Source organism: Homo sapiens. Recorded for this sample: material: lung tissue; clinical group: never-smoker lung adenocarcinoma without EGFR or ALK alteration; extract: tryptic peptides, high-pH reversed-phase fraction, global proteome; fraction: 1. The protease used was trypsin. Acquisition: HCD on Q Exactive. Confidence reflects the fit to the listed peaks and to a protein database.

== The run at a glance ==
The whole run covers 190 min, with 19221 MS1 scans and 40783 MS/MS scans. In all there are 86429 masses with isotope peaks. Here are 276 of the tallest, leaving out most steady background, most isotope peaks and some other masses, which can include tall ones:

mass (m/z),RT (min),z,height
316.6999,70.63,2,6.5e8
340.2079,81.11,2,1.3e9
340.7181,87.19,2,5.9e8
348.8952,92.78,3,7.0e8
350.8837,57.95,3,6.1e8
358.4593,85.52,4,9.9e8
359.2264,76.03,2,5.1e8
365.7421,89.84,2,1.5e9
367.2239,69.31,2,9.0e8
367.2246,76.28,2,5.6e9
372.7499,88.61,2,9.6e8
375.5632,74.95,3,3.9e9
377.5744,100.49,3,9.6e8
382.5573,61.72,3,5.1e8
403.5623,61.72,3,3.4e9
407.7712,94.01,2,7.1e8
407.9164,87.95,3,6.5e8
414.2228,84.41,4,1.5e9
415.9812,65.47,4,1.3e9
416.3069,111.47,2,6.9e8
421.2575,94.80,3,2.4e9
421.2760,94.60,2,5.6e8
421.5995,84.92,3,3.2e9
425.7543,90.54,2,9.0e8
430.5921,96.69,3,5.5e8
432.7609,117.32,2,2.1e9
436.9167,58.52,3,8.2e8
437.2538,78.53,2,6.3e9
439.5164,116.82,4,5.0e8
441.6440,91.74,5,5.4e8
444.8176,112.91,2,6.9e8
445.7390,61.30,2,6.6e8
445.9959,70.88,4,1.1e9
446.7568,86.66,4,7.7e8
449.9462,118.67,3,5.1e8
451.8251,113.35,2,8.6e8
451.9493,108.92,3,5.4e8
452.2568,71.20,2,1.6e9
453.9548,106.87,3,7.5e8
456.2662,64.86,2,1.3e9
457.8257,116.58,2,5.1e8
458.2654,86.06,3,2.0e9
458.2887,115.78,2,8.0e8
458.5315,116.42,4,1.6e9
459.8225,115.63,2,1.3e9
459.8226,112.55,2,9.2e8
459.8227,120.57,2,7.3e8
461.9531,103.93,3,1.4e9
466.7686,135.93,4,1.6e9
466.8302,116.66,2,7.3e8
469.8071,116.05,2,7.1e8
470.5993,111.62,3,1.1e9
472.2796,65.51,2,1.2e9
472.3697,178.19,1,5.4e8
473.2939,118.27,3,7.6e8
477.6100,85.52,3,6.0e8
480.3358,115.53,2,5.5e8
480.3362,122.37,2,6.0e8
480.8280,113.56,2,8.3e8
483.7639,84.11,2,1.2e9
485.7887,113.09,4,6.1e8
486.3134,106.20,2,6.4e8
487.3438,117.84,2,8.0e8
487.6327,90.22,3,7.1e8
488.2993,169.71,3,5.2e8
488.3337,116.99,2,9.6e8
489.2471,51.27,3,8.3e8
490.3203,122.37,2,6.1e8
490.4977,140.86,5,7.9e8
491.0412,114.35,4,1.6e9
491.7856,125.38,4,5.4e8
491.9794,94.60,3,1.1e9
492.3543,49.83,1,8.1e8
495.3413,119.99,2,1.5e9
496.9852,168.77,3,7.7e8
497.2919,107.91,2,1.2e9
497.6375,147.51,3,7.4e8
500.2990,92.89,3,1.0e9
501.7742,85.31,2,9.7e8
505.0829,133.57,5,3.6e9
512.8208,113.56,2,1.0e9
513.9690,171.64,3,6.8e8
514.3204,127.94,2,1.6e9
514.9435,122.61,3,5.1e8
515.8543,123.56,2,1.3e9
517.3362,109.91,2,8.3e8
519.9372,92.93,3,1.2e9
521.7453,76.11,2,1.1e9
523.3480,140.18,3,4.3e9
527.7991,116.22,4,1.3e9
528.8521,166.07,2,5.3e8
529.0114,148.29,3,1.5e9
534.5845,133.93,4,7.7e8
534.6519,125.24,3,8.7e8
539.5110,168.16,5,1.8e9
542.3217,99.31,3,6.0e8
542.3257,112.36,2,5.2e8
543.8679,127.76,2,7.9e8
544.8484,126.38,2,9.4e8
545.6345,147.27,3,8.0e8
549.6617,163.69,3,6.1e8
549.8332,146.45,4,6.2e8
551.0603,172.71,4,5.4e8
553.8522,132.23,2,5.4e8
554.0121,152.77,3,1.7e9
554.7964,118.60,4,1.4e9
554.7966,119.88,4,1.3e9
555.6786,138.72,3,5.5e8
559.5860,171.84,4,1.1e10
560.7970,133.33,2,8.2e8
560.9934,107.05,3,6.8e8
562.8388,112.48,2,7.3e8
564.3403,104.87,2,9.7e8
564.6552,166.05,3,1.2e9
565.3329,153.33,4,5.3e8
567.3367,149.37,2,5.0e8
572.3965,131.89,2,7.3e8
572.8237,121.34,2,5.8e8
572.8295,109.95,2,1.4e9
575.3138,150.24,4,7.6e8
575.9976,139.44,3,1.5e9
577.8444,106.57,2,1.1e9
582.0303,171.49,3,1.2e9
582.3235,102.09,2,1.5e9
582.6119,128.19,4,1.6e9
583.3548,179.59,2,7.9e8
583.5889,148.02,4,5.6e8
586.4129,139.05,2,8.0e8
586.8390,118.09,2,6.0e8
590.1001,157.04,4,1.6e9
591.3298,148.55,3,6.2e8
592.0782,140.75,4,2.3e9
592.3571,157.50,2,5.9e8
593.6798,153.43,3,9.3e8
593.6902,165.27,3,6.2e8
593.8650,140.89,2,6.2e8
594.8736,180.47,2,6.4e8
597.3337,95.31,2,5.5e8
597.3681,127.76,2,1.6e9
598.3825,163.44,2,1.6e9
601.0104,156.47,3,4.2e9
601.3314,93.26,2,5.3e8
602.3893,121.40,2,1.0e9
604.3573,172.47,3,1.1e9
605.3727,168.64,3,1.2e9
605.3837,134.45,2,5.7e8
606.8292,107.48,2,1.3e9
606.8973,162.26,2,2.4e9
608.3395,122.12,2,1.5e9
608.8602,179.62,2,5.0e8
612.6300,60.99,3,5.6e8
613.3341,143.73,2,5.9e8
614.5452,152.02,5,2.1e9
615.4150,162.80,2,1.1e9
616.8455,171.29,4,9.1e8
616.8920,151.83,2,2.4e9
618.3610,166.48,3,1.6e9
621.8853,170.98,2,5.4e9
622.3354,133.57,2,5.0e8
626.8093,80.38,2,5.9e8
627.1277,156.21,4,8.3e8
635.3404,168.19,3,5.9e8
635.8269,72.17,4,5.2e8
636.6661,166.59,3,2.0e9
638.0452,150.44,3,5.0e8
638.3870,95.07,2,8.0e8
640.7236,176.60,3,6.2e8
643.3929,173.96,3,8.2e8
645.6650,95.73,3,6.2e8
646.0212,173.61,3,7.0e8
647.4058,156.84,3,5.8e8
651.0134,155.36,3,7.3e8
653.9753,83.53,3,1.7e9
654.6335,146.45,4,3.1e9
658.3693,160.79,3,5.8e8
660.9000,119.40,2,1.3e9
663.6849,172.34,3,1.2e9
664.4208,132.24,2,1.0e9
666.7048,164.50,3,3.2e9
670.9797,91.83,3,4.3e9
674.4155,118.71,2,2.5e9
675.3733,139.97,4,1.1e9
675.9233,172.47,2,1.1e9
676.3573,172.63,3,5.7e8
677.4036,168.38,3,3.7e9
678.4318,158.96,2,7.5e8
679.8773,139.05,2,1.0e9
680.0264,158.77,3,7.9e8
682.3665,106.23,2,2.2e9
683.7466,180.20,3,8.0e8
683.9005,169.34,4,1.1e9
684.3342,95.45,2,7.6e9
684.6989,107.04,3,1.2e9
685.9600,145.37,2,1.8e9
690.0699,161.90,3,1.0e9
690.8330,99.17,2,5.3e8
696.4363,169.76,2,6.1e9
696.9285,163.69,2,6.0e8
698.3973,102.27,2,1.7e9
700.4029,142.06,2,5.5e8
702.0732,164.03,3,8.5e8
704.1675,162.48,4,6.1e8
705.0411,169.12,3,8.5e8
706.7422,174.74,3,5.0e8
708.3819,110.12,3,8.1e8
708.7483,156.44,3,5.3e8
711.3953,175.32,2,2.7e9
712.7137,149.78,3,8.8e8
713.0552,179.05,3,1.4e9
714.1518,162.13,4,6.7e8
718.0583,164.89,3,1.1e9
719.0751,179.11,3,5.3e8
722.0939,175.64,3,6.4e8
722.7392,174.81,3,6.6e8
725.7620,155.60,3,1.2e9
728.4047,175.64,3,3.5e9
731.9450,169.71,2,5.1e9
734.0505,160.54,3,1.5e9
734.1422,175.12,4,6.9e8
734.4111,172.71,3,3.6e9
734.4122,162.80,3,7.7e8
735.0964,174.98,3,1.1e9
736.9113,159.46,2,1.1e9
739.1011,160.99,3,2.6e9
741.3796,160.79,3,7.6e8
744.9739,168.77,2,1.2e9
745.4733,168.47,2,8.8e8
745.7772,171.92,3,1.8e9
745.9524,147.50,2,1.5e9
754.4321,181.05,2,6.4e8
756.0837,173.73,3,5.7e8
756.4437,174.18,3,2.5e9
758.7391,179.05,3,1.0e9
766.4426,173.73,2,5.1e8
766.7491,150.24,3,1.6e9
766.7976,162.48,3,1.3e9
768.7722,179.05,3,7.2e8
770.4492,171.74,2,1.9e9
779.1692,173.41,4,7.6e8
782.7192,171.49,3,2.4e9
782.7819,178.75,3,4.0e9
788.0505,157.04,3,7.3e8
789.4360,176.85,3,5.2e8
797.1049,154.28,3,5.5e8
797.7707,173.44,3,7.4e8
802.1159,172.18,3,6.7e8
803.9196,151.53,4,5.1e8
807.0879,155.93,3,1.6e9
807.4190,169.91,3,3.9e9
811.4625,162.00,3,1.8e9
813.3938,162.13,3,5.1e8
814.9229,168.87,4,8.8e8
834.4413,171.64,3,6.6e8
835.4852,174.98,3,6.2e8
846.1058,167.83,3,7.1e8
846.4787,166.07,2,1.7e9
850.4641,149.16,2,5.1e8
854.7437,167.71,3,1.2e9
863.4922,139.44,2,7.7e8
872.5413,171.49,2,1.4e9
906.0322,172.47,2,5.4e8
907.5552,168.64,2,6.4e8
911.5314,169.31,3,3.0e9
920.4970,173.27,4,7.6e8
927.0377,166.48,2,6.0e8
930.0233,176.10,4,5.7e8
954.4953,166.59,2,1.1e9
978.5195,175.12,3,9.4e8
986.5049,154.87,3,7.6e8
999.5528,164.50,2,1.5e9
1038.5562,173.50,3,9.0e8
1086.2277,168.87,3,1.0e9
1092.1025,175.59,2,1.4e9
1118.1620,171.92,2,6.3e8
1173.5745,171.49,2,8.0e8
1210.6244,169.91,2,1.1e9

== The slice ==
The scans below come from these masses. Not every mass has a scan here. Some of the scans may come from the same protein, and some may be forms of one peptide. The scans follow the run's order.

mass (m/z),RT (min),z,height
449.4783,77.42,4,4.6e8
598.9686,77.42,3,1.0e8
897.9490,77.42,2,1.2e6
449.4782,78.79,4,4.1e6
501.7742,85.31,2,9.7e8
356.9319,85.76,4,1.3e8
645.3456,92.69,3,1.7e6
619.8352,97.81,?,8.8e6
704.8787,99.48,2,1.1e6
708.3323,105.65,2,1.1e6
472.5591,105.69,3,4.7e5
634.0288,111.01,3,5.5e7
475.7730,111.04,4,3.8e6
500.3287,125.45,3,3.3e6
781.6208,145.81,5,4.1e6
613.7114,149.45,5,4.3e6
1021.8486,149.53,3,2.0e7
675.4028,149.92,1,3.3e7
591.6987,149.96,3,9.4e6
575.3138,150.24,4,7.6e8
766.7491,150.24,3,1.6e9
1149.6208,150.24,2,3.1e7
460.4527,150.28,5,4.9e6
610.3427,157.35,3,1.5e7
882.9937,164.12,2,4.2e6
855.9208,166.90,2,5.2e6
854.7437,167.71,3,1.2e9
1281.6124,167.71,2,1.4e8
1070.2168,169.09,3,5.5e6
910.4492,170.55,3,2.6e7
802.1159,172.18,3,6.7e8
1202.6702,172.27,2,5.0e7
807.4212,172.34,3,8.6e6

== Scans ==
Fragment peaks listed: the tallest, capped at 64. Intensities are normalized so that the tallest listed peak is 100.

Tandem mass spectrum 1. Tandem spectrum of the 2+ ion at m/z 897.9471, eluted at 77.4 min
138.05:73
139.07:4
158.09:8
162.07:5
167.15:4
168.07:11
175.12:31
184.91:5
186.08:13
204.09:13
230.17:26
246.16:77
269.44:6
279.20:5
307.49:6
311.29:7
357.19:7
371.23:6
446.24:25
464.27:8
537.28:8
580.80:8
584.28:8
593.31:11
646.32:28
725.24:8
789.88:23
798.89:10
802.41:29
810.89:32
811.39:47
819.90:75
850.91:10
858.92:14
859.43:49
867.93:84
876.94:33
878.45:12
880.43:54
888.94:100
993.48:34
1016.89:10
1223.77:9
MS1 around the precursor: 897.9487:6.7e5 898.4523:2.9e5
What each peak is: y1-NH3 at 158.09, y1 at 175.12, cleaved tag at 230.17, y2 at 246.16, y3-H2O at 357.19, y4 at 446.24, b2 at 464.27, y9(2+) at 537.28, b3 at 593.31, y6 at 646.32, y7 at 802.41, b12(2+) at 810.89, b12(2+) M+1 at 811.39, b5 at 878.45, parent-H2O(2+) at 888.94, b6 at 993.48
Peptide candidates:
1. [+229.1629]-YAEERDRAEAEAR: confident, 99%
Source protein: Myosin-9 (MYH9, P35579) (or a close relative)

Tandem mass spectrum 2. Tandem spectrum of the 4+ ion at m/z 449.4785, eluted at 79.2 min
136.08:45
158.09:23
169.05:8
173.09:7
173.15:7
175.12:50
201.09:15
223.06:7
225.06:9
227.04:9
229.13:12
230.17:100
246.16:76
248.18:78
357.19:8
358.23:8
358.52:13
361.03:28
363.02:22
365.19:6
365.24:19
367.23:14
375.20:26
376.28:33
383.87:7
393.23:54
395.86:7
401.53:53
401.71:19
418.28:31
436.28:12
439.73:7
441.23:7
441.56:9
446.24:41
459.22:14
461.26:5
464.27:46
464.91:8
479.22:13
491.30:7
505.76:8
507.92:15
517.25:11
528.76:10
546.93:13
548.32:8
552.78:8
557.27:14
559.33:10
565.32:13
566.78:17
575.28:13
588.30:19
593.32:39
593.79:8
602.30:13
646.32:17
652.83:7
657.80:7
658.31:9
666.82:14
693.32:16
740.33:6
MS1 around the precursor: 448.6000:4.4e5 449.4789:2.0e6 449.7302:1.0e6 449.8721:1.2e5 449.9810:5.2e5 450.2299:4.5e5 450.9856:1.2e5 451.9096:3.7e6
The same neutral mass as scan 1, in a different charge state, but 2 min later. Shared peaks include that scan's b2, b3, y1, y2, y4 and y6.
What each peak is: Y immonium at 136.08, y1-NH3 at 158.09, internal AE-CO at 173.09, y1 at 175.12, internal AE at 201.09, y2-NH3 at 229.13, cleaved tag at 230.17, y2 at 246.16, y3-H2O at 357.19, y9(3+) at 358.52, a1 at 365.24, y3 at 375.20, b7(3+) at 383.87, b1 at 393.23, y10(3+) at 401.53, y7(2+) at 401.71, a2 at 436.28, b5(2+) at 439.73, y4 at 446.24, y8(2+) at 459.22, b2 at 464.27, b11(3+) at 517.25, y9-NH3(2+) at 528.76, y5-H2O at 557.27, a3 at 565.32, b7-NH3(2+) at 566.78, y5 at 575.28, b3 at 593.32, b8-NH3(2+) at 602.30, y6 at 646.32, y11-NH3(2+) at 657.80, y11-NH3(2+) M+1 at 658.31, b9-NH3(2+) at 666.82, y12-NH3(2+) at 693.32
Peptide candidates:
1. [+229.1629]-YAEERDRAEAEAR: confident, 99%
Source protein: Myosin-9 (MYH9, P35579) (or a close relative)

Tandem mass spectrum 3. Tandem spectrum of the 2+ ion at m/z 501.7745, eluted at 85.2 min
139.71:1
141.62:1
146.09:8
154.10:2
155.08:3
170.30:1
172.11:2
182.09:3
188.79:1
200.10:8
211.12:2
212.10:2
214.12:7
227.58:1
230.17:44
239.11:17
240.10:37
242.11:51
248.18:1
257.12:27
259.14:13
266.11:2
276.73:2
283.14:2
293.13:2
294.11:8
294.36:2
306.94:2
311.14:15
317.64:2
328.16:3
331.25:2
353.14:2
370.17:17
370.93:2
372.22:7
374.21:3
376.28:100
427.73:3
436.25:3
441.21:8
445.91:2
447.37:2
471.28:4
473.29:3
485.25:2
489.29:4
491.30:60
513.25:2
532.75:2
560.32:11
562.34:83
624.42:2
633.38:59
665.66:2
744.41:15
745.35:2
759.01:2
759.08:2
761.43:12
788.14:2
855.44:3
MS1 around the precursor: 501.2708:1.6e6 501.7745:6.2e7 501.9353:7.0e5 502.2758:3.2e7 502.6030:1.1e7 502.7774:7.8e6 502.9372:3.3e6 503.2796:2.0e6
What each peak is: internal QA-CO at 172.11, internal QA at 200.10, a2 at 214.12, cleaved tag at 230.17, b2 at 242.11, internal QQ at 257.12, internal QQA at 328.16, b3-NH3 at 353.14, b3 at 370.17, y5-H2O(2+) at 372.22, y1 at 376.28, y6-H2O(2+) at 436.25, b4 at 441.21, y2-H2O at 473.29, y2 at 491.30, y3 at 562.34, y4 at 633.38, y5-NH3 at 744.41, y5 at 761.43
Peptide candidates:
1. [+42.0106]-AQQAADK[+229.1629]: confident, 99%
Source protein: Myosin-9 (MYH9, P35579)
Likely co-fragmented peptide: [+229.1629]-ASTALSNEQQAR, charge 3, m/z 502.27; its peaks: y3 at 374.21, b3 at 489.29, b4 at 560.32, y6 at 745.35

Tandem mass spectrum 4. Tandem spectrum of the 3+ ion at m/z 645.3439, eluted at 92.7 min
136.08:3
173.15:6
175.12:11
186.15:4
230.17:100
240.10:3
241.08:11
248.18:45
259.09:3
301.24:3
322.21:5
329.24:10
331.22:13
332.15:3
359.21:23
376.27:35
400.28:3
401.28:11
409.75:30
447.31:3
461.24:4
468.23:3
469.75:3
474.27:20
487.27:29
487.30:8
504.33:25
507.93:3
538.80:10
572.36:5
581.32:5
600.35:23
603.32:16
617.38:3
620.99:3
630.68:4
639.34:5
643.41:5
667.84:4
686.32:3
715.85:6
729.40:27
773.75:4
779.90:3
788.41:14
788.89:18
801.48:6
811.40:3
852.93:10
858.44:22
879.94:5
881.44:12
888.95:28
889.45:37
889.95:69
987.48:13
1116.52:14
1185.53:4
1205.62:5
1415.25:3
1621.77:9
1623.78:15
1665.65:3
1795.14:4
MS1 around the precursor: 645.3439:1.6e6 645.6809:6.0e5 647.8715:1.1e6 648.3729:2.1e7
What each peak is: cleaved tag at 230.17, internal EE-H2O at 241.08, internal EE at 259.09, y3-NH3(2+) at 322.21, a1 at 331.22, b1 at 359.21, y1 at 376.27, y5(2+) at 409.75, y6(2+) at 474.27, b2 at 487.27, y2-NH3 at 487.30, y2 at 504.33, y7(2+) at 538.80, a3 at 572.36, b3 at 600.35, y8(2+) at 603.32, parent-H2O(3+) at 639.34, y3-NH3 at 643.41, y9(2+) at 667.84, b10(2+) at 715.85, b4 at 729.40, y11-NH3(2+) at 779.90, y11(2+) at 788.41, y5-NH3 at 801.48, b5 at 858.44, b6 at 987.48, b7 at 1116.52, b8-H2O at 1185.53, y8 at 1205.62
Peptide candidates:
1. [+229.1629]-EQLEEEESARQK[+229.1629]: confident, 99%
Source protein: Myosin-9 (MYH9, P35579)

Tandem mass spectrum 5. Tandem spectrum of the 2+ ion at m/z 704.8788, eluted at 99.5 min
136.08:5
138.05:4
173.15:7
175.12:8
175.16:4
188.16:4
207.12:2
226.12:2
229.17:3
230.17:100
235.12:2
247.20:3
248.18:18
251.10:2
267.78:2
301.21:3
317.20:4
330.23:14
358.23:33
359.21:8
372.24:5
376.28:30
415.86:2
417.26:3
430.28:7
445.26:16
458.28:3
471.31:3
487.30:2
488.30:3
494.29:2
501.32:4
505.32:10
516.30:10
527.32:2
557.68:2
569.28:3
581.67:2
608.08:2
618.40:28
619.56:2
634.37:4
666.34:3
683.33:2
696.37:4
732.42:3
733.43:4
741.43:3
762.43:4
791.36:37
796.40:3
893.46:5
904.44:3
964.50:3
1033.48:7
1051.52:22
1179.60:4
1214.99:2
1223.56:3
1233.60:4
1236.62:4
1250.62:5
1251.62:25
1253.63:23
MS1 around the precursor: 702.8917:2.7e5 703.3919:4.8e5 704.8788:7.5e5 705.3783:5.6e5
What each peak is: cleaved tag at 230.17, a1 at 330.23, b1 at 358.23, y1 at 376.28, a2 at 417.26, b2 at 445.26, y2-H2O at 487.30, a3 at 488.30, y2 at 505.32, b3 at 516.30, y3 at 618.40, parent-NH3(2+) at 696.37, y4 at 733.43, b5 at 791.36, y5 at 893.46, b6 at 904.44, y6 at 964.50, b7 at 1033.48, y7 at 1051.52
Peptide candidates:
1. [+229.1629]-QSAC[+57.0215]N[+0.9840]LEK[+229.1629]: confident, 99%
Source protein: Myosin-9 (MYH9, P35579)

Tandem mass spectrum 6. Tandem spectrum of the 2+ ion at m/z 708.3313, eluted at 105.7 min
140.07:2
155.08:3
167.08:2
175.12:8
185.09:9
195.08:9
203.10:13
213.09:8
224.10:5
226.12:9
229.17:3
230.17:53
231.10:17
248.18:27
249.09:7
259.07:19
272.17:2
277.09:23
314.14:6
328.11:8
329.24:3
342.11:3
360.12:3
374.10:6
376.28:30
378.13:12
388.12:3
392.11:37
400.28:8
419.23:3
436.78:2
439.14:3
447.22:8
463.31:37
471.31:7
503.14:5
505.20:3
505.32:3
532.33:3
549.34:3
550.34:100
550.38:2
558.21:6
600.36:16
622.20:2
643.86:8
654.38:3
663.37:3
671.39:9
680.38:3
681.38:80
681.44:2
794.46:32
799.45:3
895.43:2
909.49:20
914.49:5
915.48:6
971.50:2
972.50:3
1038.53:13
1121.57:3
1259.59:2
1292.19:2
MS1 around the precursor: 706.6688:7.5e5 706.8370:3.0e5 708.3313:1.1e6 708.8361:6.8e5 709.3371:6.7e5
What each peak is: a2 at 203.10, b2-H2O at 213.09, cleaved tag at 230.17, b2 at 231.10, internal EM[+15.9949]-CO at 249.09, internal EM[+15.9949]-H2O at 259.07, internal EM[+15.9949] at 277.09, b3-CH4SO at 314.14, b3-H2O at 360.12, internal M[+15.9949]ED-H2O at 374.10, y1 at 376.28, b3 at 378.13, internal M[+15.9949]ED at 392.11, y2 at 463.31, internal M[+15.9949]EDL at 505.20, y3-H2O at 532.33, y3 at 550.34, b5-CH4SO at 558.21, b5 at 622.20, y4-H2O at 663.37, y4 at 681.38, y5 at 794.46, y6 at 909.49, y7 at 1038.53, y8-CH4SO at 1121.57
Peptide candidates:
1. TEM[+15.9949]EDLMSSK[+229.1629]: confident, 99%
Source protein: Myosin-9 (MYH9, P35579)

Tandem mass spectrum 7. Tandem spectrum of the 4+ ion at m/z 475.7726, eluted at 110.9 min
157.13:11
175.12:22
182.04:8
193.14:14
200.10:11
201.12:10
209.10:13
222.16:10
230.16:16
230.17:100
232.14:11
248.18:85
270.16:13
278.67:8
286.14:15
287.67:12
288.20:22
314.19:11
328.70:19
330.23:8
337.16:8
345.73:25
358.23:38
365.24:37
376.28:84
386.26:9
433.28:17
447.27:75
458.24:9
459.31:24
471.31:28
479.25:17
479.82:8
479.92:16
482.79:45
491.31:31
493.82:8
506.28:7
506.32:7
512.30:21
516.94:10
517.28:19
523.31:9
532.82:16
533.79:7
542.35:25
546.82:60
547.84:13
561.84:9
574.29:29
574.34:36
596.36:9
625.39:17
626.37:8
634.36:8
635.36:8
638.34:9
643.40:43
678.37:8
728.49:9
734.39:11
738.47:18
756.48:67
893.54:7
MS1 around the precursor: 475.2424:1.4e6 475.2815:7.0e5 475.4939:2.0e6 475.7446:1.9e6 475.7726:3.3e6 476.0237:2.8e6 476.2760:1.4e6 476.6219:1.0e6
What each peak is: internal AQ at 200.10, internal HA at 209.10, cleaved tag at 230.17, internal VAD at 286.14, a1 at 330.23, internal HAQ at 337.16, b1 at 358.23, y1 at 376.28, b6(2+) at 447.27, y2-CH4SO at 459.31, b2 at 471.31, b7(2+) at 482.79, y2-NH3 at 506.28, y2 at 523.31, b3 at 542.35, b8(2+) at 546.82, y3-CH4SO at 574.34, b9(2+) at 596.36, b4-H2O at 625.39, b4-NH3 at 626.37, y3 at 638.34, b4 at 643.40, a5 at 728.49, b5-H2O at 738.47, b5 at 756.48, b6 at 893.54
Peptide candidates:
1. [+229.1629]-QIATLHAQVADM[+15.9949]K[+229.1629]: confident, 99%
Source protein: Myosin-9 (MYH9, P35579)

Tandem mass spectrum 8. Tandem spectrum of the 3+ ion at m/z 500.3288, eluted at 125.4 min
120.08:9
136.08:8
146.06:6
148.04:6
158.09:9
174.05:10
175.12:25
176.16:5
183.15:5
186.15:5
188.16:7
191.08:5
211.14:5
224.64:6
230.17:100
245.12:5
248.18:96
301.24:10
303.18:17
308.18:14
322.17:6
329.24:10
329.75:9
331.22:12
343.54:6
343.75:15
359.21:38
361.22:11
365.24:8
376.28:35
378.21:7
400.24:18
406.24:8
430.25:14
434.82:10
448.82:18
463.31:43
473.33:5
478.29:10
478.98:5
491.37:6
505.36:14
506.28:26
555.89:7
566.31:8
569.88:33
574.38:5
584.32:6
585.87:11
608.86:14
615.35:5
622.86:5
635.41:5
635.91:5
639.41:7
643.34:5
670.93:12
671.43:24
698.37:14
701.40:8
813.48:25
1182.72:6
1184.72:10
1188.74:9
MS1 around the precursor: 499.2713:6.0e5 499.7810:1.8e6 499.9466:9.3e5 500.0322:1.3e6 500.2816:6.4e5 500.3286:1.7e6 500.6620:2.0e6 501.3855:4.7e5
What each peak is: y1-NH3 at 158.09, y1 at 175.12, cleaved tag at 230.17, y2-NH3 at 245.12, a1 at 301.24, b1 at 329.24, b2(2+) at 343.75, y3 at 361.22, b4(2+) at 448.82, b5(2+) at 505.36, b6(2+) at 569.88, y8(2+) at 585.87, y7 at 813.48
Peptide candidates:
1. [+229.1629]-VK[+229.1629]PLLQ[+0.9840]VSR: confident, 99%
Source protein: Myosin-9 (MYH9, P35579)

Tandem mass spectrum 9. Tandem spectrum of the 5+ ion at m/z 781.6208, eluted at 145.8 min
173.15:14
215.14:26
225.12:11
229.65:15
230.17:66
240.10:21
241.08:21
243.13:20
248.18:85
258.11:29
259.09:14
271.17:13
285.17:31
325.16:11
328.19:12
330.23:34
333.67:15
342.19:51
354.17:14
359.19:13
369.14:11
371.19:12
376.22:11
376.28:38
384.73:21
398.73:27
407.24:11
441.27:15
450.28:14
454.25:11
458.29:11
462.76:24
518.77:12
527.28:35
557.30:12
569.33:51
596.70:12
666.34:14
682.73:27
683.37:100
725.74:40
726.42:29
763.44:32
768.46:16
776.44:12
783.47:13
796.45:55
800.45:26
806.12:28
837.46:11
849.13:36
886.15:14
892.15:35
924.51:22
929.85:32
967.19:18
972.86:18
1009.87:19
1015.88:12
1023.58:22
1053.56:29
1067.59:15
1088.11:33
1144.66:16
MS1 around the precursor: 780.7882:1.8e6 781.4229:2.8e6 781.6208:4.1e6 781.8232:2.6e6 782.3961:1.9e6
What each peak is: cleaved tag at 230.17, internal IQE at 371.19, y1 at 376.28, b2-CH4SO at 441.27, b3-CH4SO at 569.33, y11(3+) at 596.70, y13(3+) at 682.73, b4-CH4SO at 683.37, y14(3+) at 725.74, y15(3+) at 763.44, b5-CH4SO at 796.45, y16(3+) at 806.12, y17(3+) at 849.13, y18(3+) at 892.15, b6-CH4SO at 924.51, y19(3+) at 929.85, y20(3+) at 972.86, y13(2+) at 1023.58, b7-CH4SO at 1053.56, y14(2+) at 1088.11, y15(2+) at 1144.66
Peptide candidates:
1. [+229.1629]-M[+15.9949]QQNIQELEEQLEEEESARQK[+229.1629]LQLEK[+229.1629]: probable, 90%
Source protein: Myosin-9 (MYH9, P35579)

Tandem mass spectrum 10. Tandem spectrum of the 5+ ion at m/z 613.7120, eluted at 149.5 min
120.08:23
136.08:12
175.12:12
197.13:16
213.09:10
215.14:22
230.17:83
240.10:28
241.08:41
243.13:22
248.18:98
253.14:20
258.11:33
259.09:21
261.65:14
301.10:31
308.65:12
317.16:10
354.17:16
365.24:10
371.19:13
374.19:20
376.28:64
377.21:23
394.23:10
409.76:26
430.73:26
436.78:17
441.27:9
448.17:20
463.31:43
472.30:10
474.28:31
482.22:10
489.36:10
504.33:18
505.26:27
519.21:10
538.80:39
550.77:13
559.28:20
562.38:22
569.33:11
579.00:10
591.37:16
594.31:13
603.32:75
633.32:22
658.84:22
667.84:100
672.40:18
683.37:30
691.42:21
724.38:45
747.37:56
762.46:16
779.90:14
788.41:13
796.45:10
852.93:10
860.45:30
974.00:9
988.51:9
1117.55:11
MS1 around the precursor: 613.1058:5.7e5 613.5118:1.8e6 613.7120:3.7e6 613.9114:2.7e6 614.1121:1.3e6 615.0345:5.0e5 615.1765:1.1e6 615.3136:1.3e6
What each peak is: internal EL-CO at 215.14, cleaved tag at 230.17, internal QE-H2O at 240.10, internal EE-H2O at 241.08, internal EL at 243.13, internal QE at 258.11, internal EE at 259.09, internal IQE at 371.19, y1 at 376.28, b1 at 377.21, y5(2+) at 409.76, b2-CH4SO at 441.27, y6(2+) at 474.28, y2 at 504.33, b2 at 505.26, y7(2+) at 538.80, b3-CH4SO at 569.33, y8-H2O(2+) at 594.31, y8(2+) at 603.32, b3 at 633.32, y9-H2O(2+) at 658.84, y9(2+) at 667.84, b4-CH4SO at 683.37, y10(2+) at 724.38, b4 at 747.37, y11-NH3(2+) at 779.90, y11(2+) at 788.41, b5-CH4SO at 796.45, y12(2+) at 852.93, b5 at 860.45, y14(2+) at 974.00, b6 at 988.51, b7 at 1117.55
Peptide candidates:
1. [+229.1629]-M[+15.9949]QQNIQELEEQLEEEESARQK[+229.1629] picked at isotope +1: confident, 99%
Source protein: Myosin-9 (MYH9, P35579)

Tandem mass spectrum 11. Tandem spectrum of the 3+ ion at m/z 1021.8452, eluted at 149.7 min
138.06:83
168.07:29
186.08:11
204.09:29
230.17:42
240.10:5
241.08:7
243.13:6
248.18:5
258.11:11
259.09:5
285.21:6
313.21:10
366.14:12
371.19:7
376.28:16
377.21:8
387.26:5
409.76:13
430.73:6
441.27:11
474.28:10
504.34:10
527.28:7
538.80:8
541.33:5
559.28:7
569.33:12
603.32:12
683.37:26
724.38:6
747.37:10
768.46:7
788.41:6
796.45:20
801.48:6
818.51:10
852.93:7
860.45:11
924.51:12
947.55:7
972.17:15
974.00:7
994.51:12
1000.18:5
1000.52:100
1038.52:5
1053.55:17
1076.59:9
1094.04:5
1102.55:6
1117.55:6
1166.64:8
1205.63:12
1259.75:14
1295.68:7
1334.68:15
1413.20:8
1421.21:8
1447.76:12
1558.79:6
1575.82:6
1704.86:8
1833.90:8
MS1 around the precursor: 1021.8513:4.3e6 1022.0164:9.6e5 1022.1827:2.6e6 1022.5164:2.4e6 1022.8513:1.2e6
Compared with scan 9, this peptide measures about 840.55 Da lighter. The peaks in common include scan 9's y1. Shifted by that mass, divided by the ion's charge: scan 9's y13(2+) to 603.32 (y8(2+) here), y15(2+) to 724.38 (y10(2+) here).
What each peak is: cleaved tag at 230.17, internal IQE at 371.19, y1 at 376.28, b1 at 377.21, y5(2+) at 409.76, b2-CH4SO at 441.27, y6(2+) at 474.28, y2 at 504.34, y7(2+) at 538.80, b3-CH4SO at 569.33, y8(2+) at 603.32, b4-CH4SO at 683.37, y10(2+) at 724.38, b4 at 747.37, y11(2+) at 788.41, b5-CH4SO at 796.45, y5-NH3 at 801.48, y5 at 818.51, y12(2+) at 852.93, b5 at 860.45, b6-CH4SO at 924.51, y6 at 947.55, y14(2+) at 974.00, parent-CH4SO(3+) at 1000.52, y15(2+) at 1038.52, b7-CH4SO at 1053.55, y7 at 1076.59, y16-NH3(2+) at 1094.04, y16(2+) at 1102.55, b7 at 1117.55, b8-CH4SO at 1166.64, y8 at 1205.63, b9-CH4SO at 1295.68, y9 at 1334.68, y10 at 1447.76, y11-NH3 at 1558.79, y11 at 1575.82, y12 at 1704.86, y13 at 1833.90
Peptide candidates:
1. [+229.1629]-M[+15.9949]QQNIQELEEQLEEEESARQK[+229.1629]: confident, 99%
Source protein: Myosin-9 (MYH9, P35579)

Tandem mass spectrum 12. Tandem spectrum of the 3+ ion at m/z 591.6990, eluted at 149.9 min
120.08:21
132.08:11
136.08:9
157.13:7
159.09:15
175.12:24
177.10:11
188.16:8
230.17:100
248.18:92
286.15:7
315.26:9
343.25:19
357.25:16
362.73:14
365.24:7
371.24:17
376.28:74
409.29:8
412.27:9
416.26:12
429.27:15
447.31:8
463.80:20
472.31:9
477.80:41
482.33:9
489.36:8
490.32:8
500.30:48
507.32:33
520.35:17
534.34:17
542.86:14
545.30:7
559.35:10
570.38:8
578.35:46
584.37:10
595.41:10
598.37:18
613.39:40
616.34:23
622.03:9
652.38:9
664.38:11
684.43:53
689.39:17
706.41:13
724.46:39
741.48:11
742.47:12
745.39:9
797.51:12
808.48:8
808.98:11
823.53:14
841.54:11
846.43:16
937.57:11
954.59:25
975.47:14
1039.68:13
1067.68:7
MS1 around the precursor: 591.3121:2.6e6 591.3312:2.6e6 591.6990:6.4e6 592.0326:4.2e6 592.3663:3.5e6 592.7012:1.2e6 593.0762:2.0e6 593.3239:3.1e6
What each peak is: cleaved tag at 230.17, a1 at 315.26, b1 at 343.25, b4-NH3(2+) at 362.73, b4(2+) at 371.24, y1 at 376.28, b5-NH3(2+) at 412.27, b6(2+) at 477.80, b2-NH3 at 482.33, y2 at 507.32, b7(2+) at 534.34, y3 at 578.35, b3-NH3 at 595.41, b8(2+) at 598.37, y4-NH3 at 689.39, y4 at 706.41, b4-NH3 at 724.46, b4 at 741.48, b5-NH3 at 823.53, b6-NH3 at 937.57, b6 at 954.59, a7 at 1039.68, b7 at 1067.68
Peptide candidates:
1. [+229.1629]-LRLEVNLQAMK[+229.1629]: confident, 99%
Source protein: Myosin-9 (MYH9, P35579)

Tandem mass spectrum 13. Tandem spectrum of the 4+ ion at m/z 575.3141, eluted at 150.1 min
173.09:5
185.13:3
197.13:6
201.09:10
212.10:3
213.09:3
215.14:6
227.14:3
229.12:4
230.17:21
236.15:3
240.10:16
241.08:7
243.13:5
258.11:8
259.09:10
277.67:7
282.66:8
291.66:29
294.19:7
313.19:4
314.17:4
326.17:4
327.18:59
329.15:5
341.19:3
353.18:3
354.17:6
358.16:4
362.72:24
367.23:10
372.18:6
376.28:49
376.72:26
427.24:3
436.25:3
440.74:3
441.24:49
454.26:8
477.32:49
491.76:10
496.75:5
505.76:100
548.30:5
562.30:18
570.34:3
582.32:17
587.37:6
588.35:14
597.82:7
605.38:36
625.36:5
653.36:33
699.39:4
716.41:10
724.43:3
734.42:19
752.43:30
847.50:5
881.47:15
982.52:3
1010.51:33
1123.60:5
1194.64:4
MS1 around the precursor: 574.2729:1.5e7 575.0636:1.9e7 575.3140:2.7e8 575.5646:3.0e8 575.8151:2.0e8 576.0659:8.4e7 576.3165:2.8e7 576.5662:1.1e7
What each peak is: internal AE-CO at 173.09, internal LA at 185.13, internal AE at 201.09, internal EL-CO at 215.14, internal VE at 229.12, cleaved tag at 230.17, internal EQ-H2O at 240.10, internal EE-H2O at 241.08, internal EL at 243.13, internal EQ at 258.11, internal EE at 259.09, b3-H2O(2+) at 282.66, b3(2+) at 291.66, y3-H2O(2+) at 294.19, internal ELA at 314.17, b4(2+) at 327.18, internal AEQ at 329.15, internal EEL-H2O at 354.17, internal VEE at 358.16, b1 at 367.23, internal EEL at 372.18, y1 at 376.28, b5(2+) at 376.72, b2-H2O at 436.25, b6(2+) at 441.24, b2 at 454.26, y2 at 477.32, b7-H2O(2+) at 496.75, b7(2+) at 505.76, b8(2+) at 562.30, b3 at 582.32, y3-H2O at 587.37, y3-NH3 at 588.35, b9(2+) at 597.82, y3 at 605.38, a4 at 625.36, b4 at 653.36, y4-H2O at 716.41, a5 at 724.43, y4 at 734.42, b5 at 752.43, y5 at 847.50, b6 at 881.47, a7 at 982.52, b7 at 1010.51, b8 at 1123.60, b9 at 1194.64
Peptide candidates:
1. [+229.1629]-HSQAVEELAEQLEQTK[+229.1629]: confident, 99%
Source protein: Myosin-9 (MYH9, P35579)

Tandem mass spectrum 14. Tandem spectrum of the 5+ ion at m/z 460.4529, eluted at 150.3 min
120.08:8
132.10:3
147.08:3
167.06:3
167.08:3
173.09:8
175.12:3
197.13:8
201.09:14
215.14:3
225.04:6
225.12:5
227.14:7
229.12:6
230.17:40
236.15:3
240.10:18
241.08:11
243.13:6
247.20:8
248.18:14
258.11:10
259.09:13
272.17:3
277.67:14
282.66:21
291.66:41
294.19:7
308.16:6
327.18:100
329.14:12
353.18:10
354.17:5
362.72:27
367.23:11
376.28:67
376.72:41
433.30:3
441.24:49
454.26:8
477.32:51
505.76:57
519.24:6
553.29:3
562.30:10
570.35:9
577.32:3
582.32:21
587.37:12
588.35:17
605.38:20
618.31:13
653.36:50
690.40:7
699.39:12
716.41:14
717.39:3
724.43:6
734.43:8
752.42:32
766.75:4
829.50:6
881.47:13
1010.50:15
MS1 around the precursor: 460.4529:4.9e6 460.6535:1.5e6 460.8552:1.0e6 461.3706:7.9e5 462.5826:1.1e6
The same neutral mass as scan 13, at another charge and at about the same time. Recurring here: that scan's b6(2+), b7, b7(2+), b8(2+), y1, y2, y3 and y4.
What each peak is: internal AE-CO at 173.09, internal AE at 201.09, internal EL-CO at 215.14, internal EL-H2O at 225.12, internal VE at 229.12, cleaved tag at 230.17, internal EQ-H2O at 240.10, internal EE-H2O at 241.08, internal EL at 243.13, internal EQ at 258.11, internal EE at 259.09, b3-H2O(2+) at 282.66, b3(2+) at 291.66, y3-H2O(2+) at 294.19, b4(2+) at 327.18, internal AEQ at 329.14, b1 at 367.23, y1 at 376.28, b5(2+) at 376.72, b6(2+) at 441.24, b2 at 454.26, y2 at 477.32, b7(2+) at 505.76, b8-H2O(2+) at 553.29, b8(2+) at 562.30, b3 at 582.32, y3-H2O at 587.37, y3-NH3 at 588.35, y3 at 605.38, b4 at 653.36, y4-H2O at 716.41, a5 at 724.43, y4 at 734.43, b5 at 752.42, parent(3+) at 766.75, y5-H2O at 829.50, b6 at 881.47, b7 at 1010.50
Peptide candidates:
1. [+229.1629]-HSQAVEELAEQLEQTK[+229.1629]: confident, 99%
Source protein: Myosin-9 (MYH9, P35579)

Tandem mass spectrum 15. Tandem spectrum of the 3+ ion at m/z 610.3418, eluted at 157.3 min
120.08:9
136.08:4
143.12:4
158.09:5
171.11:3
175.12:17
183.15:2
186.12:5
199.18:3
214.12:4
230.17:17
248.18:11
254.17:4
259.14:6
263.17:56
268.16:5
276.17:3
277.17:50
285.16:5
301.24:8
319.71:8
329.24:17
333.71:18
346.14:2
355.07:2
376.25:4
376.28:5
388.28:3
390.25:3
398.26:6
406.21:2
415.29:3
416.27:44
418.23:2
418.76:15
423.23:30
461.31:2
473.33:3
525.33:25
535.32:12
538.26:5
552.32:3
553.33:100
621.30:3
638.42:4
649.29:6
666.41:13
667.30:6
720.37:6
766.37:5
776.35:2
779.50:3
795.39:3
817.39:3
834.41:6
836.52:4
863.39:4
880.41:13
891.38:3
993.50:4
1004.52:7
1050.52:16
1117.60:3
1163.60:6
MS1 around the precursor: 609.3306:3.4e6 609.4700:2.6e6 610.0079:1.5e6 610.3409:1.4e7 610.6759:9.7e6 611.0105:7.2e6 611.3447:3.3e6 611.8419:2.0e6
What each peak is: F immonium at 120.08, internal LG-CO at 143.12, y1-NH3 at 158.09, internal LG at 171.11, y1 at 175.12, internal NV-CO at 186.12, internal NV at 214.12, cleaved tag at 230.17, y2-NH3 at 259.14, b3-H2O(2+) at 268.16, y2 at 276.17, b3(2+) at 277.17, internal GIN at 285.16, a1 at 301.24, b1 at 329.24, b4(2+) at 333.71, a2 at 388.28, b5(2+) at 390.25, b2-H2O at 398.26, y3-NH3 at 406.21, b2 at 416.27, b6(2+) at 418.76, y3 at 423.23, a3 at 525.33, b3-H2O at 535.32, y4 at 538.26, b3 at 553.33, a4 at 638.42, y5-H2O at 649.29, b4 at 666.41, y5 at 667.30, y6 at 766.37, b5 at 779.50, b6 at 836.52, y7-NH3 at 863.39, y7 at 880.41, y8 at 993.50, y9 at 1050.52, y10 at 1163.60
Peptide candidates:
1. [+229.1629]-VSHLLGINVT[+27.9949]DFTR: probable, 90%
Source protein: Myosin-9 (MYH9, P35579)

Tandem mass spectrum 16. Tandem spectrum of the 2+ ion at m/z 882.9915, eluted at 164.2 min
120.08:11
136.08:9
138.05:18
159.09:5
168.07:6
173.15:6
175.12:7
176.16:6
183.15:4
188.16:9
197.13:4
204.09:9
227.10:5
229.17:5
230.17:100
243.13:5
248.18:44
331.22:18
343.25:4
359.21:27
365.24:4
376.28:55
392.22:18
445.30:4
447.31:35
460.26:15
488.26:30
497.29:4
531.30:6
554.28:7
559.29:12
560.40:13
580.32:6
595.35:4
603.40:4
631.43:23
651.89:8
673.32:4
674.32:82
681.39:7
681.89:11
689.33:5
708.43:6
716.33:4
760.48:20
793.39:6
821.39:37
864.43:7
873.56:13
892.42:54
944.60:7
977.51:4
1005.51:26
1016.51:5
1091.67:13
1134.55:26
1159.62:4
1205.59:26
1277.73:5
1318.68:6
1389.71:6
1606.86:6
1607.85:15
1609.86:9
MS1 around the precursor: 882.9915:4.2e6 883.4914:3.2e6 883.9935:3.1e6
What each peak is: F immonium at 120.08, cleaved tag at 230.17, internal LE at 243.13, a1 at 331.22, b1 at 359.21, y1 at 376.28, y2 at 447.31, a2 at 460.26, b2 at 488.26, a3 at 531.30, b3 at 559.29, y3 at 560.40, y4 at 631.43, b4 at 674.32, y5 at 760.48, a5 at 793.39, b5 at 821.39, a6 at 864.43, y6 at 873.56, b6 at 892.42, y7 at 944.60, a7 at 977.51, b7 at 1005.51, y8 at 1091.67, b8 at 1134.55, b9 at 1205.59, y10 at 1277.73, b10 at 1318.68, b11 at 1389.71
Peptide candidates:
1. [+229.1629]-EQ[+0.9840]ADFALEALAK[+229.1629]: possible, 50%
2. [+229.1629]-EQ[+0.9840]ADFAIEALAK[+229.1629]: possible, 50%
The sequence fits with Ile and with Leu.
Source protein: Myosin-9 (MYH9, P35579) (or a close relative)

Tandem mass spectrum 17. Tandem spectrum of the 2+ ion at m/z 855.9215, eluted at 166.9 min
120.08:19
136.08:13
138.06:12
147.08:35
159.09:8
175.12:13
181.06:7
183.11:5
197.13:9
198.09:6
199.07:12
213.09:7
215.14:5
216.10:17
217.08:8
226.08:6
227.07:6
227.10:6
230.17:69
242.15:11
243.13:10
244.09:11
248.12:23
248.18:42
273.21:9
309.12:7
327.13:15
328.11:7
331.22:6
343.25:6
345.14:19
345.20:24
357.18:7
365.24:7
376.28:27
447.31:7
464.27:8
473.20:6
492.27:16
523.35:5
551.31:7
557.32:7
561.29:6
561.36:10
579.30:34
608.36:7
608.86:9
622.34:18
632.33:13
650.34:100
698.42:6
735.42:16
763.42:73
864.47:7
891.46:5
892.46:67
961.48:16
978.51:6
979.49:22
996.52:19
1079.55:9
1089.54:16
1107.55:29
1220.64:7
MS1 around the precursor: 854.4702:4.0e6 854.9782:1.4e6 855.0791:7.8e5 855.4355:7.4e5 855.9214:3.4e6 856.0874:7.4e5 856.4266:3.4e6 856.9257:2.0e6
What each peak is: F immonium at 120.08, y1 at 147.08, internal SQ-H2O at 198.09, internal ES-H2O at 199.07, internal LE-CO at 215.14, internal SQ at 216.10, internal ES at 217.08, cleaved tag at 230.17, internal QL at 242.15, internal LE at 243.13, internal QD at 244.09, y2 at 248.12, y3-H2O at 345.14, b1 at 345.20, internal LQD at 357.18, a2 at 464.27, y4-H2O at 473.20, b2 at 492.27, a3 at 551.31, b3-H2O at 561.29, b3 at 579.30, a4 at 622.34, b4-H2O at 632.33, b4 at 650.34, a5 at 735.42, b5 at 763.42, a6 at 864.47, b6 at 892.46, b7-H2O at 961.48, b7 at 979.49, a8 at 1079.55, b8-H2O at 1089.54, b8 at 1107.55, b9 at 1220.64
Peptide candidates:
1. [+229.1629]-DFSALESQLQDTQ: confident, 99%
Source protein: Myosin-9 (MYH9, P35579)

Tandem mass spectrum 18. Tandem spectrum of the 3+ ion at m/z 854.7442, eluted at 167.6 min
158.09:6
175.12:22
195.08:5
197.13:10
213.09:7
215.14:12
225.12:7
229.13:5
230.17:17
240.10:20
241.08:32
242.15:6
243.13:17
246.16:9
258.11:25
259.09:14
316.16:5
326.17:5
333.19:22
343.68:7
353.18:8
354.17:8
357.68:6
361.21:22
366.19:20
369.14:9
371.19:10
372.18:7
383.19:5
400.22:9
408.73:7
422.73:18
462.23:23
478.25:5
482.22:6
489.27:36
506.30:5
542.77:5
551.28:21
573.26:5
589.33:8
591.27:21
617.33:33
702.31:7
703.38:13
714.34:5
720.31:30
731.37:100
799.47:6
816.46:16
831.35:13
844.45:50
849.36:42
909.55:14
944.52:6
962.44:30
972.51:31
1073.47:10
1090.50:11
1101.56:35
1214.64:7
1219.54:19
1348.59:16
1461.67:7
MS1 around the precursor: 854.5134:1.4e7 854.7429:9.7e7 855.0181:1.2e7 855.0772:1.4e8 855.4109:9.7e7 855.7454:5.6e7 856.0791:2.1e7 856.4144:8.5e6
What each peak is: y1-NH3 at 158.09, y1 at 175.12, internal EL-CO at 215.14, internal EL-H2O at 225.12, y2-NH3 at 229.13, cleaved tag at 230.17, internal QE-H2O at 240.10, internal EE-H2O at 241.08, internal IQ at 242.15, internal EL at 243.13, y2 at 246.16, internal QE at 258.11, internal EE at 259.09, y3-NH3 at 316.16, y3 at 333.19, internal IQE-H2O at 353.18, internal ELE-H2O at 354.17, b1 at 361.21, internal IQE at 371.19, internal ELE at 372.18, y4 at 462.23, b2 at 489.27, y5-H2O at 573.26, a3 at 589.33, y5 at 591.27, b3 at 617.33, y6-H2O at 702.31, a4 at 703.38, b4-NH3 at 714.34, y6 at 720.31, b4 at 731.37, a5 at 816.46, y7-H2O at 831.35, b5 at 844.45, y7 at 849.36, a6 at 944.52, y8 at 962.44, b6 at 972.51, y9-NH3 at 1073.47, y9 at 1090.50, b7 at 1101.56, b8 at 1214.64, y10 at 1219.54, y11 at 1348.59, y12 at 1461.67
Peptide candidates:
1. [+229.1629]-MQQNIQELEEQLEEEESAR: confident, 99%
Source protein: Myosin-9 (MYH9, P35579)

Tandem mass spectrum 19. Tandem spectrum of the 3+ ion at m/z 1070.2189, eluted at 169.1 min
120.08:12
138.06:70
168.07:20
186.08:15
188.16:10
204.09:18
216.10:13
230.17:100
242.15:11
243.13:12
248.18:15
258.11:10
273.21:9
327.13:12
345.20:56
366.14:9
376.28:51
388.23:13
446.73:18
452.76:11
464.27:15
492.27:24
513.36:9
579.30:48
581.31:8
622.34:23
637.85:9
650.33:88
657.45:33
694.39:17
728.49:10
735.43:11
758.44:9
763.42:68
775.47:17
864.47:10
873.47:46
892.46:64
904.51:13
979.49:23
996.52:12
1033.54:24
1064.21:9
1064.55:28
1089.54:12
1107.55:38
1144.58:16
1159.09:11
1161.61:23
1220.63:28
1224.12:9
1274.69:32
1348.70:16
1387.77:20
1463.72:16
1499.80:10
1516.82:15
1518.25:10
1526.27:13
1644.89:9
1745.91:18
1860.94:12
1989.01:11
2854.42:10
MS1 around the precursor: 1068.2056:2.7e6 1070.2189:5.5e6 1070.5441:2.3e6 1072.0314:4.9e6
Against scan 17, this peptide measures about 1497.81 Da heavier. The peaks in common include scan 17's b2, b3, b4, b5, b6, b7, b8 and b9. Moved by the same mass: that scan's y2 to 1745.91 (y12 here).
What each peak is: F immonium at 120.08, internal SQ at 216.10, cleaved tag at 230.17, internal QL at 242.15, internal LE at 243.13, internal QE at 258.11, b1 at 345.20, y1 at 376.28, y4(2+) at 388.23, y5(2+) at 452.76, a2 at 464.27, b2 at 492.27, b3 at 579.30, y7(2+) at 581.31, a4 at 622.34, y8(2+) at 637.85, b4 at 650.33, y9(2+) at 694.39, a5 at 735.43, y4-NH3 at 758.44, b5 at 763.42, y4 at 775.47, y12-H2O(2+) at 864.47, y12(2+) at 873.47, b6 at 892.46, y5 at 904.51, b7 at 979.49, y6 at 1033.54, parent-H2O(3+) at 1064.21, parent-NH3(3+) at 1064.55, b8-H2O at 1089.54, b8 at 1107.55, y7-NH3 at 1144.58, y17(2+) at 1159.09, y7 at 1161.61, b9 at 1220.63, y8 at 1274.69, b10 at 1348.70, y9 at 1387.77, b11 at 1463.72, y10-NH3 at 1499.80, y10 at 1516.82, y12 at 1745.91, y13 at 1860.94, y14 at 1989.01
Peptide candidates:
1. [+229.1629]-DFSALESQLQDTQELLQEENRQ[+0.9840]K[+229.1629]: probable, 90%
2. [+229.1629]-DFSALESQLQDTQELLQEEN[+0.9840]RQK[+229.1629]: unlikely, 5%
These differ only in where the modification sits.
Source protein: Myosin-9 (MYH9, P35579)

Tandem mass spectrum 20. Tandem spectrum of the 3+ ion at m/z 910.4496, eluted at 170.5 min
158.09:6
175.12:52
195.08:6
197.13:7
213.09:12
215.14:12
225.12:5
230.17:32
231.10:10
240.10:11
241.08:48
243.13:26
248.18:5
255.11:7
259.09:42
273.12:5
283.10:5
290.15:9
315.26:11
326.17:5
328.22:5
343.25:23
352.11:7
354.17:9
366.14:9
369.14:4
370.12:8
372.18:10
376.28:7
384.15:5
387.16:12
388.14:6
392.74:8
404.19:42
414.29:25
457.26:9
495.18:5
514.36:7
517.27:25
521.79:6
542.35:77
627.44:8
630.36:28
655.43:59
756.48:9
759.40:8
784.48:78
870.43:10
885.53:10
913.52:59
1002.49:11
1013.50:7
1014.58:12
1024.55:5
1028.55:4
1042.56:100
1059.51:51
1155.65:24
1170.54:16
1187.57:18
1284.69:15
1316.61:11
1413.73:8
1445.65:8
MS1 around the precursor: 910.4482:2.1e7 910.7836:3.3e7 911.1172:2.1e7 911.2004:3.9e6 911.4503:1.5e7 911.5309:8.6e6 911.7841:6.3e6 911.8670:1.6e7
What each peak is: y1-NH3 at 158.09, y1 at 175.12, internal LE-CO at 215.14, internal LE-H2O at 225.12, cleaved tag at 230.17, internal EE-CO at 231.10, internal EE-H2O at 241.08, internal LE at 243.13, internal EE at 259.09, y2-NH3 at 273.12, y2 at 290.15, a1 at 315.26, b1 at 343.25, internal LEE-H2O at 354.17, internal EEE-H2O at 370.12, internal LEE at 372.18, y3-NH3 at 387.16, internal EEE at 388.14, y3 at 404.19, b2 at 414.29, a3 at 514.36, y4 at 517.27, b3 at 542.35, a4 at 627.44, y5 at 630.36, b4 at 655.43, a5 at 756.48, y6 at 759.40, b5 at 784.48, y7-H2O at 870.43, a6 at 885.53, b6 at 913.52, y8 at 1002.49, b7-H2O at 1024.55, b7 at 1042.56, y9 at 1059.51, b8 at 1155.65, y10-NH3 at 1170.54, y10 at 1187.57, b9 at 1284.69, y11 at 1316.61, b10 at 1413.73, y12 at 1445.65
Peptide candidates:
1. [+229.1629]-IAQLEEELEEEQGNT[+27.9949]ELINDR: probable, 90%
Source protein: Myosin-9 (MYH9, P35579)

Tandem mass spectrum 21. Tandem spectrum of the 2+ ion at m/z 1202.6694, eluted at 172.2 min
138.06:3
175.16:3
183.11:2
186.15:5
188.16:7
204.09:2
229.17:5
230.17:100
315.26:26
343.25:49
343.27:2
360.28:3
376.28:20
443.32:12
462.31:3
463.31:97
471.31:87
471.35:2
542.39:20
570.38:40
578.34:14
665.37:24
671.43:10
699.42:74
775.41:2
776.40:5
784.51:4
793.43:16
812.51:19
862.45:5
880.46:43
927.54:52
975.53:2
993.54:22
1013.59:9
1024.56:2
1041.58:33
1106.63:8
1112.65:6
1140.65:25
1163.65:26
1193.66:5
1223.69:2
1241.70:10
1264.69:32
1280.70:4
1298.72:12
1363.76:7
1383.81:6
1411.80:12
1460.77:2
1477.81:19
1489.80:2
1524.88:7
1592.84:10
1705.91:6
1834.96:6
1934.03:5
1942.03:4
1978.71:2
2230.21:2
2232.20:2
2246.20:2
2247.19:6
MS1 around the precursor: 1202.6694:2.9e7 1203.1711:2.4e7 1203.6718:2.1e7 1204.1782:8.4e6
What each peak is: cleaved tag at 230.17, a1 at 315.26, b1 at 343.25, y1 at 376.28, a2 at 443.32, y2 at 463.31, b2 at 471.31, a3 at 542.39, b3 at 570.38, y3 at 578.34, y4 at 665.37, a4 at 671.43, b4 at 699.42, y5-H2O at 775.41, y5-NH3 at 776.40, a5 at 784.51, y5 at 793.43, b5 at 812.51, y6-H2O at 862.45, y6 at 880.46, b6 at 927.54, y7-H2O at 975.53, y7 at 993.54, a7 at 1013.59, b7-NH3 at 1024.56, b7 at 1041.58, y8 at 1106.63, a8 at 1112.65, b8 at 1140.65, y9 at 1163.65, parent-H2O(2+) at 1193.66, b9-H2O at 1223.69, b9 at 1241.70, y10 at 1264.69, b10-H2O at 1280.70, b10 at 1298.72, y11 at 1363.76, a11 at 1383.81, b11 at 1411.80, y12-NH3 at 1460.77, y12 at 1477.81, b12 at 1524.88, y13 at 1592.84, y14 at 1705.91, y15 at 1834.96, y16 at 1934.03, b16 at 1942.03
Peptide candidates:
1. [+229.1629]-LQVELDNVTGLLSQSDSK[+229.1629]: confident, 99%
Source protein: Myosin-9 (MYH9, P35579)

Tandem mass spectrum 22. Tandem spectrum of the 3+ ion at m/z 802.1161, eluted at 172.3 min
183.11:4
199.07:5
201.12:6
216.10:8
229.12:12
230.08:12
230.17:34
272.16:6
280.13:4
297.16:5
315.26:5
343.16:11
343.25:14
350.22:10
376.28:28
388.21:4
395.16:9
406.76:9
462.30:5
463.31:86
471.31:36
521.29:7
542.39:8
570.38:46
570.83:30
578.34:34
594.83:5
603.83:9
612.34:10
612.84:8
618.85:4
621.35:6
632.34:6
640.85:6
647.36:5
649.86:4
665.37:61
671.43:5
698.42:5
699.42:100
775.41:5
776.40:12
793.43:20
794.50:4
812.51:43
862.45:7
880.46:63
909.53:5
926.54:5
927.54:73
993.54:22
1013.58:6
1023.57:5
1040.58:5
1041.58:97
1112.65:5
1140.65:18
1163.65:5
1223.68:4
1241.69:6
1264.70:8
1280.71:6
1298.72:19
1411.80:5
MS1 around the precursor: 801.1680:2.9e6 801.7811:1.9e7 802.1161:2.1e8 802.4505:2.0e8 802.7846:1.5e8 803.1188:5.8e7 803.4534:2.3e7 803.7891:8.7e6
The same neutral mass as scan 21, in a different charge state and at about the same time. Recurring here: that scan's y2, y3, y4, y5, y6, y7, y9 and y10.
What each peak is: internal VT-H2O at 183.11, internal VT at 201.12, internal SQ at 216.10, internal VE at 229.12, internal DN at 230.08, cleaved tag at 230.17, internal TGL at 272.16, a1 at 315.26, internal LDN at 343.16, b1 at 343.25, y1 at 376.28, y5-H2O(2+) at 388.21, y2 at 463.31, b2 at 471.31, a3 at 542.39, b3 at 570.38, y3 at 578.34, y4-H2O at 647.36, y4 at 665.37, a4 at 671.43, b4 at 699.42, y5-H2O at 775.41, y5-NH3 at 776.40, y5 at 793.43, b5-H2O at 794.50, b5 at 812.51, y6-H2O at 862.45, y6 at 880.46, b6-H2O at 909.53, b6 at 927.54, y7 at 993.54, a7 at 1013.58, b7-H2O at 1023.57, b7 at 1041.58, a8 at 1112.65, b8 at 1140.65, y9 at 1163.65, b9-H2O at 1223.68, b9 at 1241.69, y10 at 1264.70, b10-H2O at 1280.71, b10 at 1298.72, b11 at 1411.80
Peptide candidates:
1. [+229.1629]-LQVELDNVTGLLSQSDSK[+229.1629]: confident, 99%
Source protein: Myosin-9 (MYH9, P35579)

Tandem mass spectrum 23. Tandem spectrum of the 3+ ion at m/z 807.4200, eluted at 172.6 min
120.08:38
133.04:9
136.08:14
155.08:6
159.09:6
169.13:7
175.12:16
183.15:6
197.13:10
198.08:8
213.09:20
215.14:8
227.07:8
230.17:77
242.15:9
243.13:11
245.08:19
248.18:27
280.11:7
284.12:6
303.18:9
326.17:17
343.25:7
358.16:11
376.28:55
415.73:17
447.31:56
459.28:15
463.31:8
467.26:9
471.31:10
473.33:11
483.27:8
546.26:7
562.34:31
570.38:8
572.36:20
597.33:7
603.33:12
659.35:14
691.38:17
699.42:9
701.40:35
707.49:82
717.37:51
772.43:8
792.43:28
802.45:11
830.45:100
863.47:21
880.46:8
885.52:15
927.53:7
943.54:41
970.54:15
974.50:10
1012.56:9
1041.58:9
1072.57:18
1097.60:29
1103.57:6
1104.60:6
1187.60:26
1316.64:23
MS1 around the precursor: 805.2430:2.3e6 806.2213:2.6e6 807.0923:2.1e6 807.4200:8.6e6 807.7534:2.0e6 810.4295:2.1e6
What each peak is: internal LE-CO at 215.14, internal ED-H2O at 227.07, cleaved tag at 230.17, internal QL at 242.15, internal LE at 243.13, internal ED at 245.08, internal LED at 358.16, y1 at 376.28, y2 at 447.31, b2 at 459.28, y3 at 562.34, b3 at 572.36, y4 at 691.38, b4 at 701.40, y5 at 792.43, a5 at 802.45, b5 at 830.45, y6 at 863.47, b6 at 943.54, y7-NH3 at 974.50, b7 at 1072.57, y8 at 1104.60, b8 at 1187.60, b9 at 1316.64
Peptide candidates:
1. [+229.1629]-TQLEELEDELQATEDAK[+229.1629]: confident, 99%
Source protein: Myosin-9 (MYH9, P35579) (or a close relative)

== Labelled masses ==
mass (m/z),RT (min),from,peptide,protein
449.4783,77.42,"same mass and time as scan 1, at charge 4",[+229.1629]-YAEERDRAEAEAR,MYH9 (or a close relative)
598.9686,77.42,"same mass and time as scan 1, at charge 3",[+229.1629]-YAEERDRAEAEAR,MYH9 (or a close relative)
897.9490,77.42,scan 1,[+229.1629]-YAEERDRAEAEAR,MYH9 (or a close relative)
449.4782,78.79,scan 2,[+229.1629]-YAEERDRAEAEAR,MYH9 (or a close relative)
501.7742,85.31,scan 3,[+42.0106]-AQQAADK[+229.1629],MYH9
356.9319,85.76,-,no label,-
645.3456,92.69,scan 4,[+229.1629]-EQLEEEESARQK[+229.1629],MYH9
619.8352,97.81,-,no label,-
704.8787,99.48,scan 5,[+229.1629]-QSAC[+57.0215]N[+0.9840]LEK[+229.1629],MYH9
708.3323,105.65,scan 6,TEM[+15.9949]EDLMSSK[+229.1629],MYH9
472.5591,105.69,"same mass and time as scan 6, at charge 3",TEM[+15.9949]EDLMSSK[+229.1629],MYH9
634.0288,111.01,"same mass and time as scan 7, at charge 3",[+229.1629]-QIATLHAQVADM[+15.9949]K[+229.1629],MYH9
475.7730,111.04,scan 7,[+229.1629]-QIATLHAQVADM[+15.9949]K[+229.1629],MYH9
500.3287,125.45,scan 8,[+229.1629]-VK[+229.1629]PLLQ[+0.9840]VSR,MYH9
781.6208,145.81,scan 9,[+229.1629]-M[+15.9949]QQNIQELEEQLEEEESARQK[+229.1629]LQLEK[+229.1629],MYH9
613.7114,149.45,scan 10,[+229.1629]-M[+15.9949]QQNIQELEEQLEEEESARQK[+229.1629] picked at isotope +1,MYH9
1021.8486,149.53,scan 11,[+229.1629]-M[+15.9949]QQNIQELEEQLEEEESARQK[+229.1629],MYH9
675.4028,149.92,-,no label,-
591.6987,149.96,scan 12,[+229.1629]-LRLEVNLQAMK[+229.1629],MYH9
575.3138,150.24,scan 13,[+229.1629]-HSQAVEELAEQLEQTK[+229.1629],MYH9
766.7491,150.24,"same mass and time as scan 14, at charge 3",[+229.1629]-HSQAVEELAEQLEQTK[+229.1629],MYH9
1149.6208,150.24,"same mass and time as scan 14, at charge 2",[+229.1629]-HSQAVEELAEQLEQTK[+229.1629],MYH9
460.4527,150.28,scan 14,[+229.1629]-HSQAVEELAEQLEQTK[+229.1629],MYH9
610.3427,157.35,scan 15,[+229.1629]-VSHLLGINVT[+27.9949]DFTR,MYH9
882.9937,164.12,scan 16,[+229.1629]-EQ[+0.9840]ADFALEALAK[+229.1629] (I or L uncertain),MYH9 (or a close relative)
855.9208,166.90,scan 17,[+229.1629]-DFSALESQLQDTQ,MYH9
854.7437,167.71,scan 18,[+229.1629]-MQQNIQELEEQLEEEESAR,MYH9
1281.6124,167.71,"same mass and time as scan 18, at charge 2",[+229.1629]-MQQNIQELEEQLEEEESAR,MYH9
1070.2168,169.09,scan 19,[+229.1629]-DFSALESQLQDTQELLQEENRQ[+0.9840]K[+229.1629] (site uncertain),MYH9
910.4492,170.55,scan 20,[+229.1629]-IAQLEEELEEEQGNT[+27.9949]ELINDR,MYH9
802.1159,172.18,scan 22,[+229.1629]-LQVELDNVTGLLSQSDSK[+229.1629],MYH9
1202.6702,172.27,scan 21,[+229.1629]-LQVELDNVTGLLSQSDSK[+229.1629],MYH9
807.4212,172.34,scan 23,[+229.1629]-TQLEELEDELQATEDAK[+229.1629],MYH9 (or a close relative)

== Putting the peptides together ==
- Scans 1, 2, 3, 4, 5, 6, 7, 8, 9, 10, 11, 12, 13, 14, 15, 16, 17, 18, 19, 20, 21, 22 and 23: 19 peptides of Myosin-9 (MYH9, P35579). These scans cover residues 2-8, 374-387, 408-419, 834-842, 941-966, 1194-1209, 1278-1295, 1302-1324, 1358-1370, 1434-1441, 1460-1472, 1504-1513, 1539-1566 and 1731-1751 of its 1960 residues. 3 of the peptides could also come from a close relative.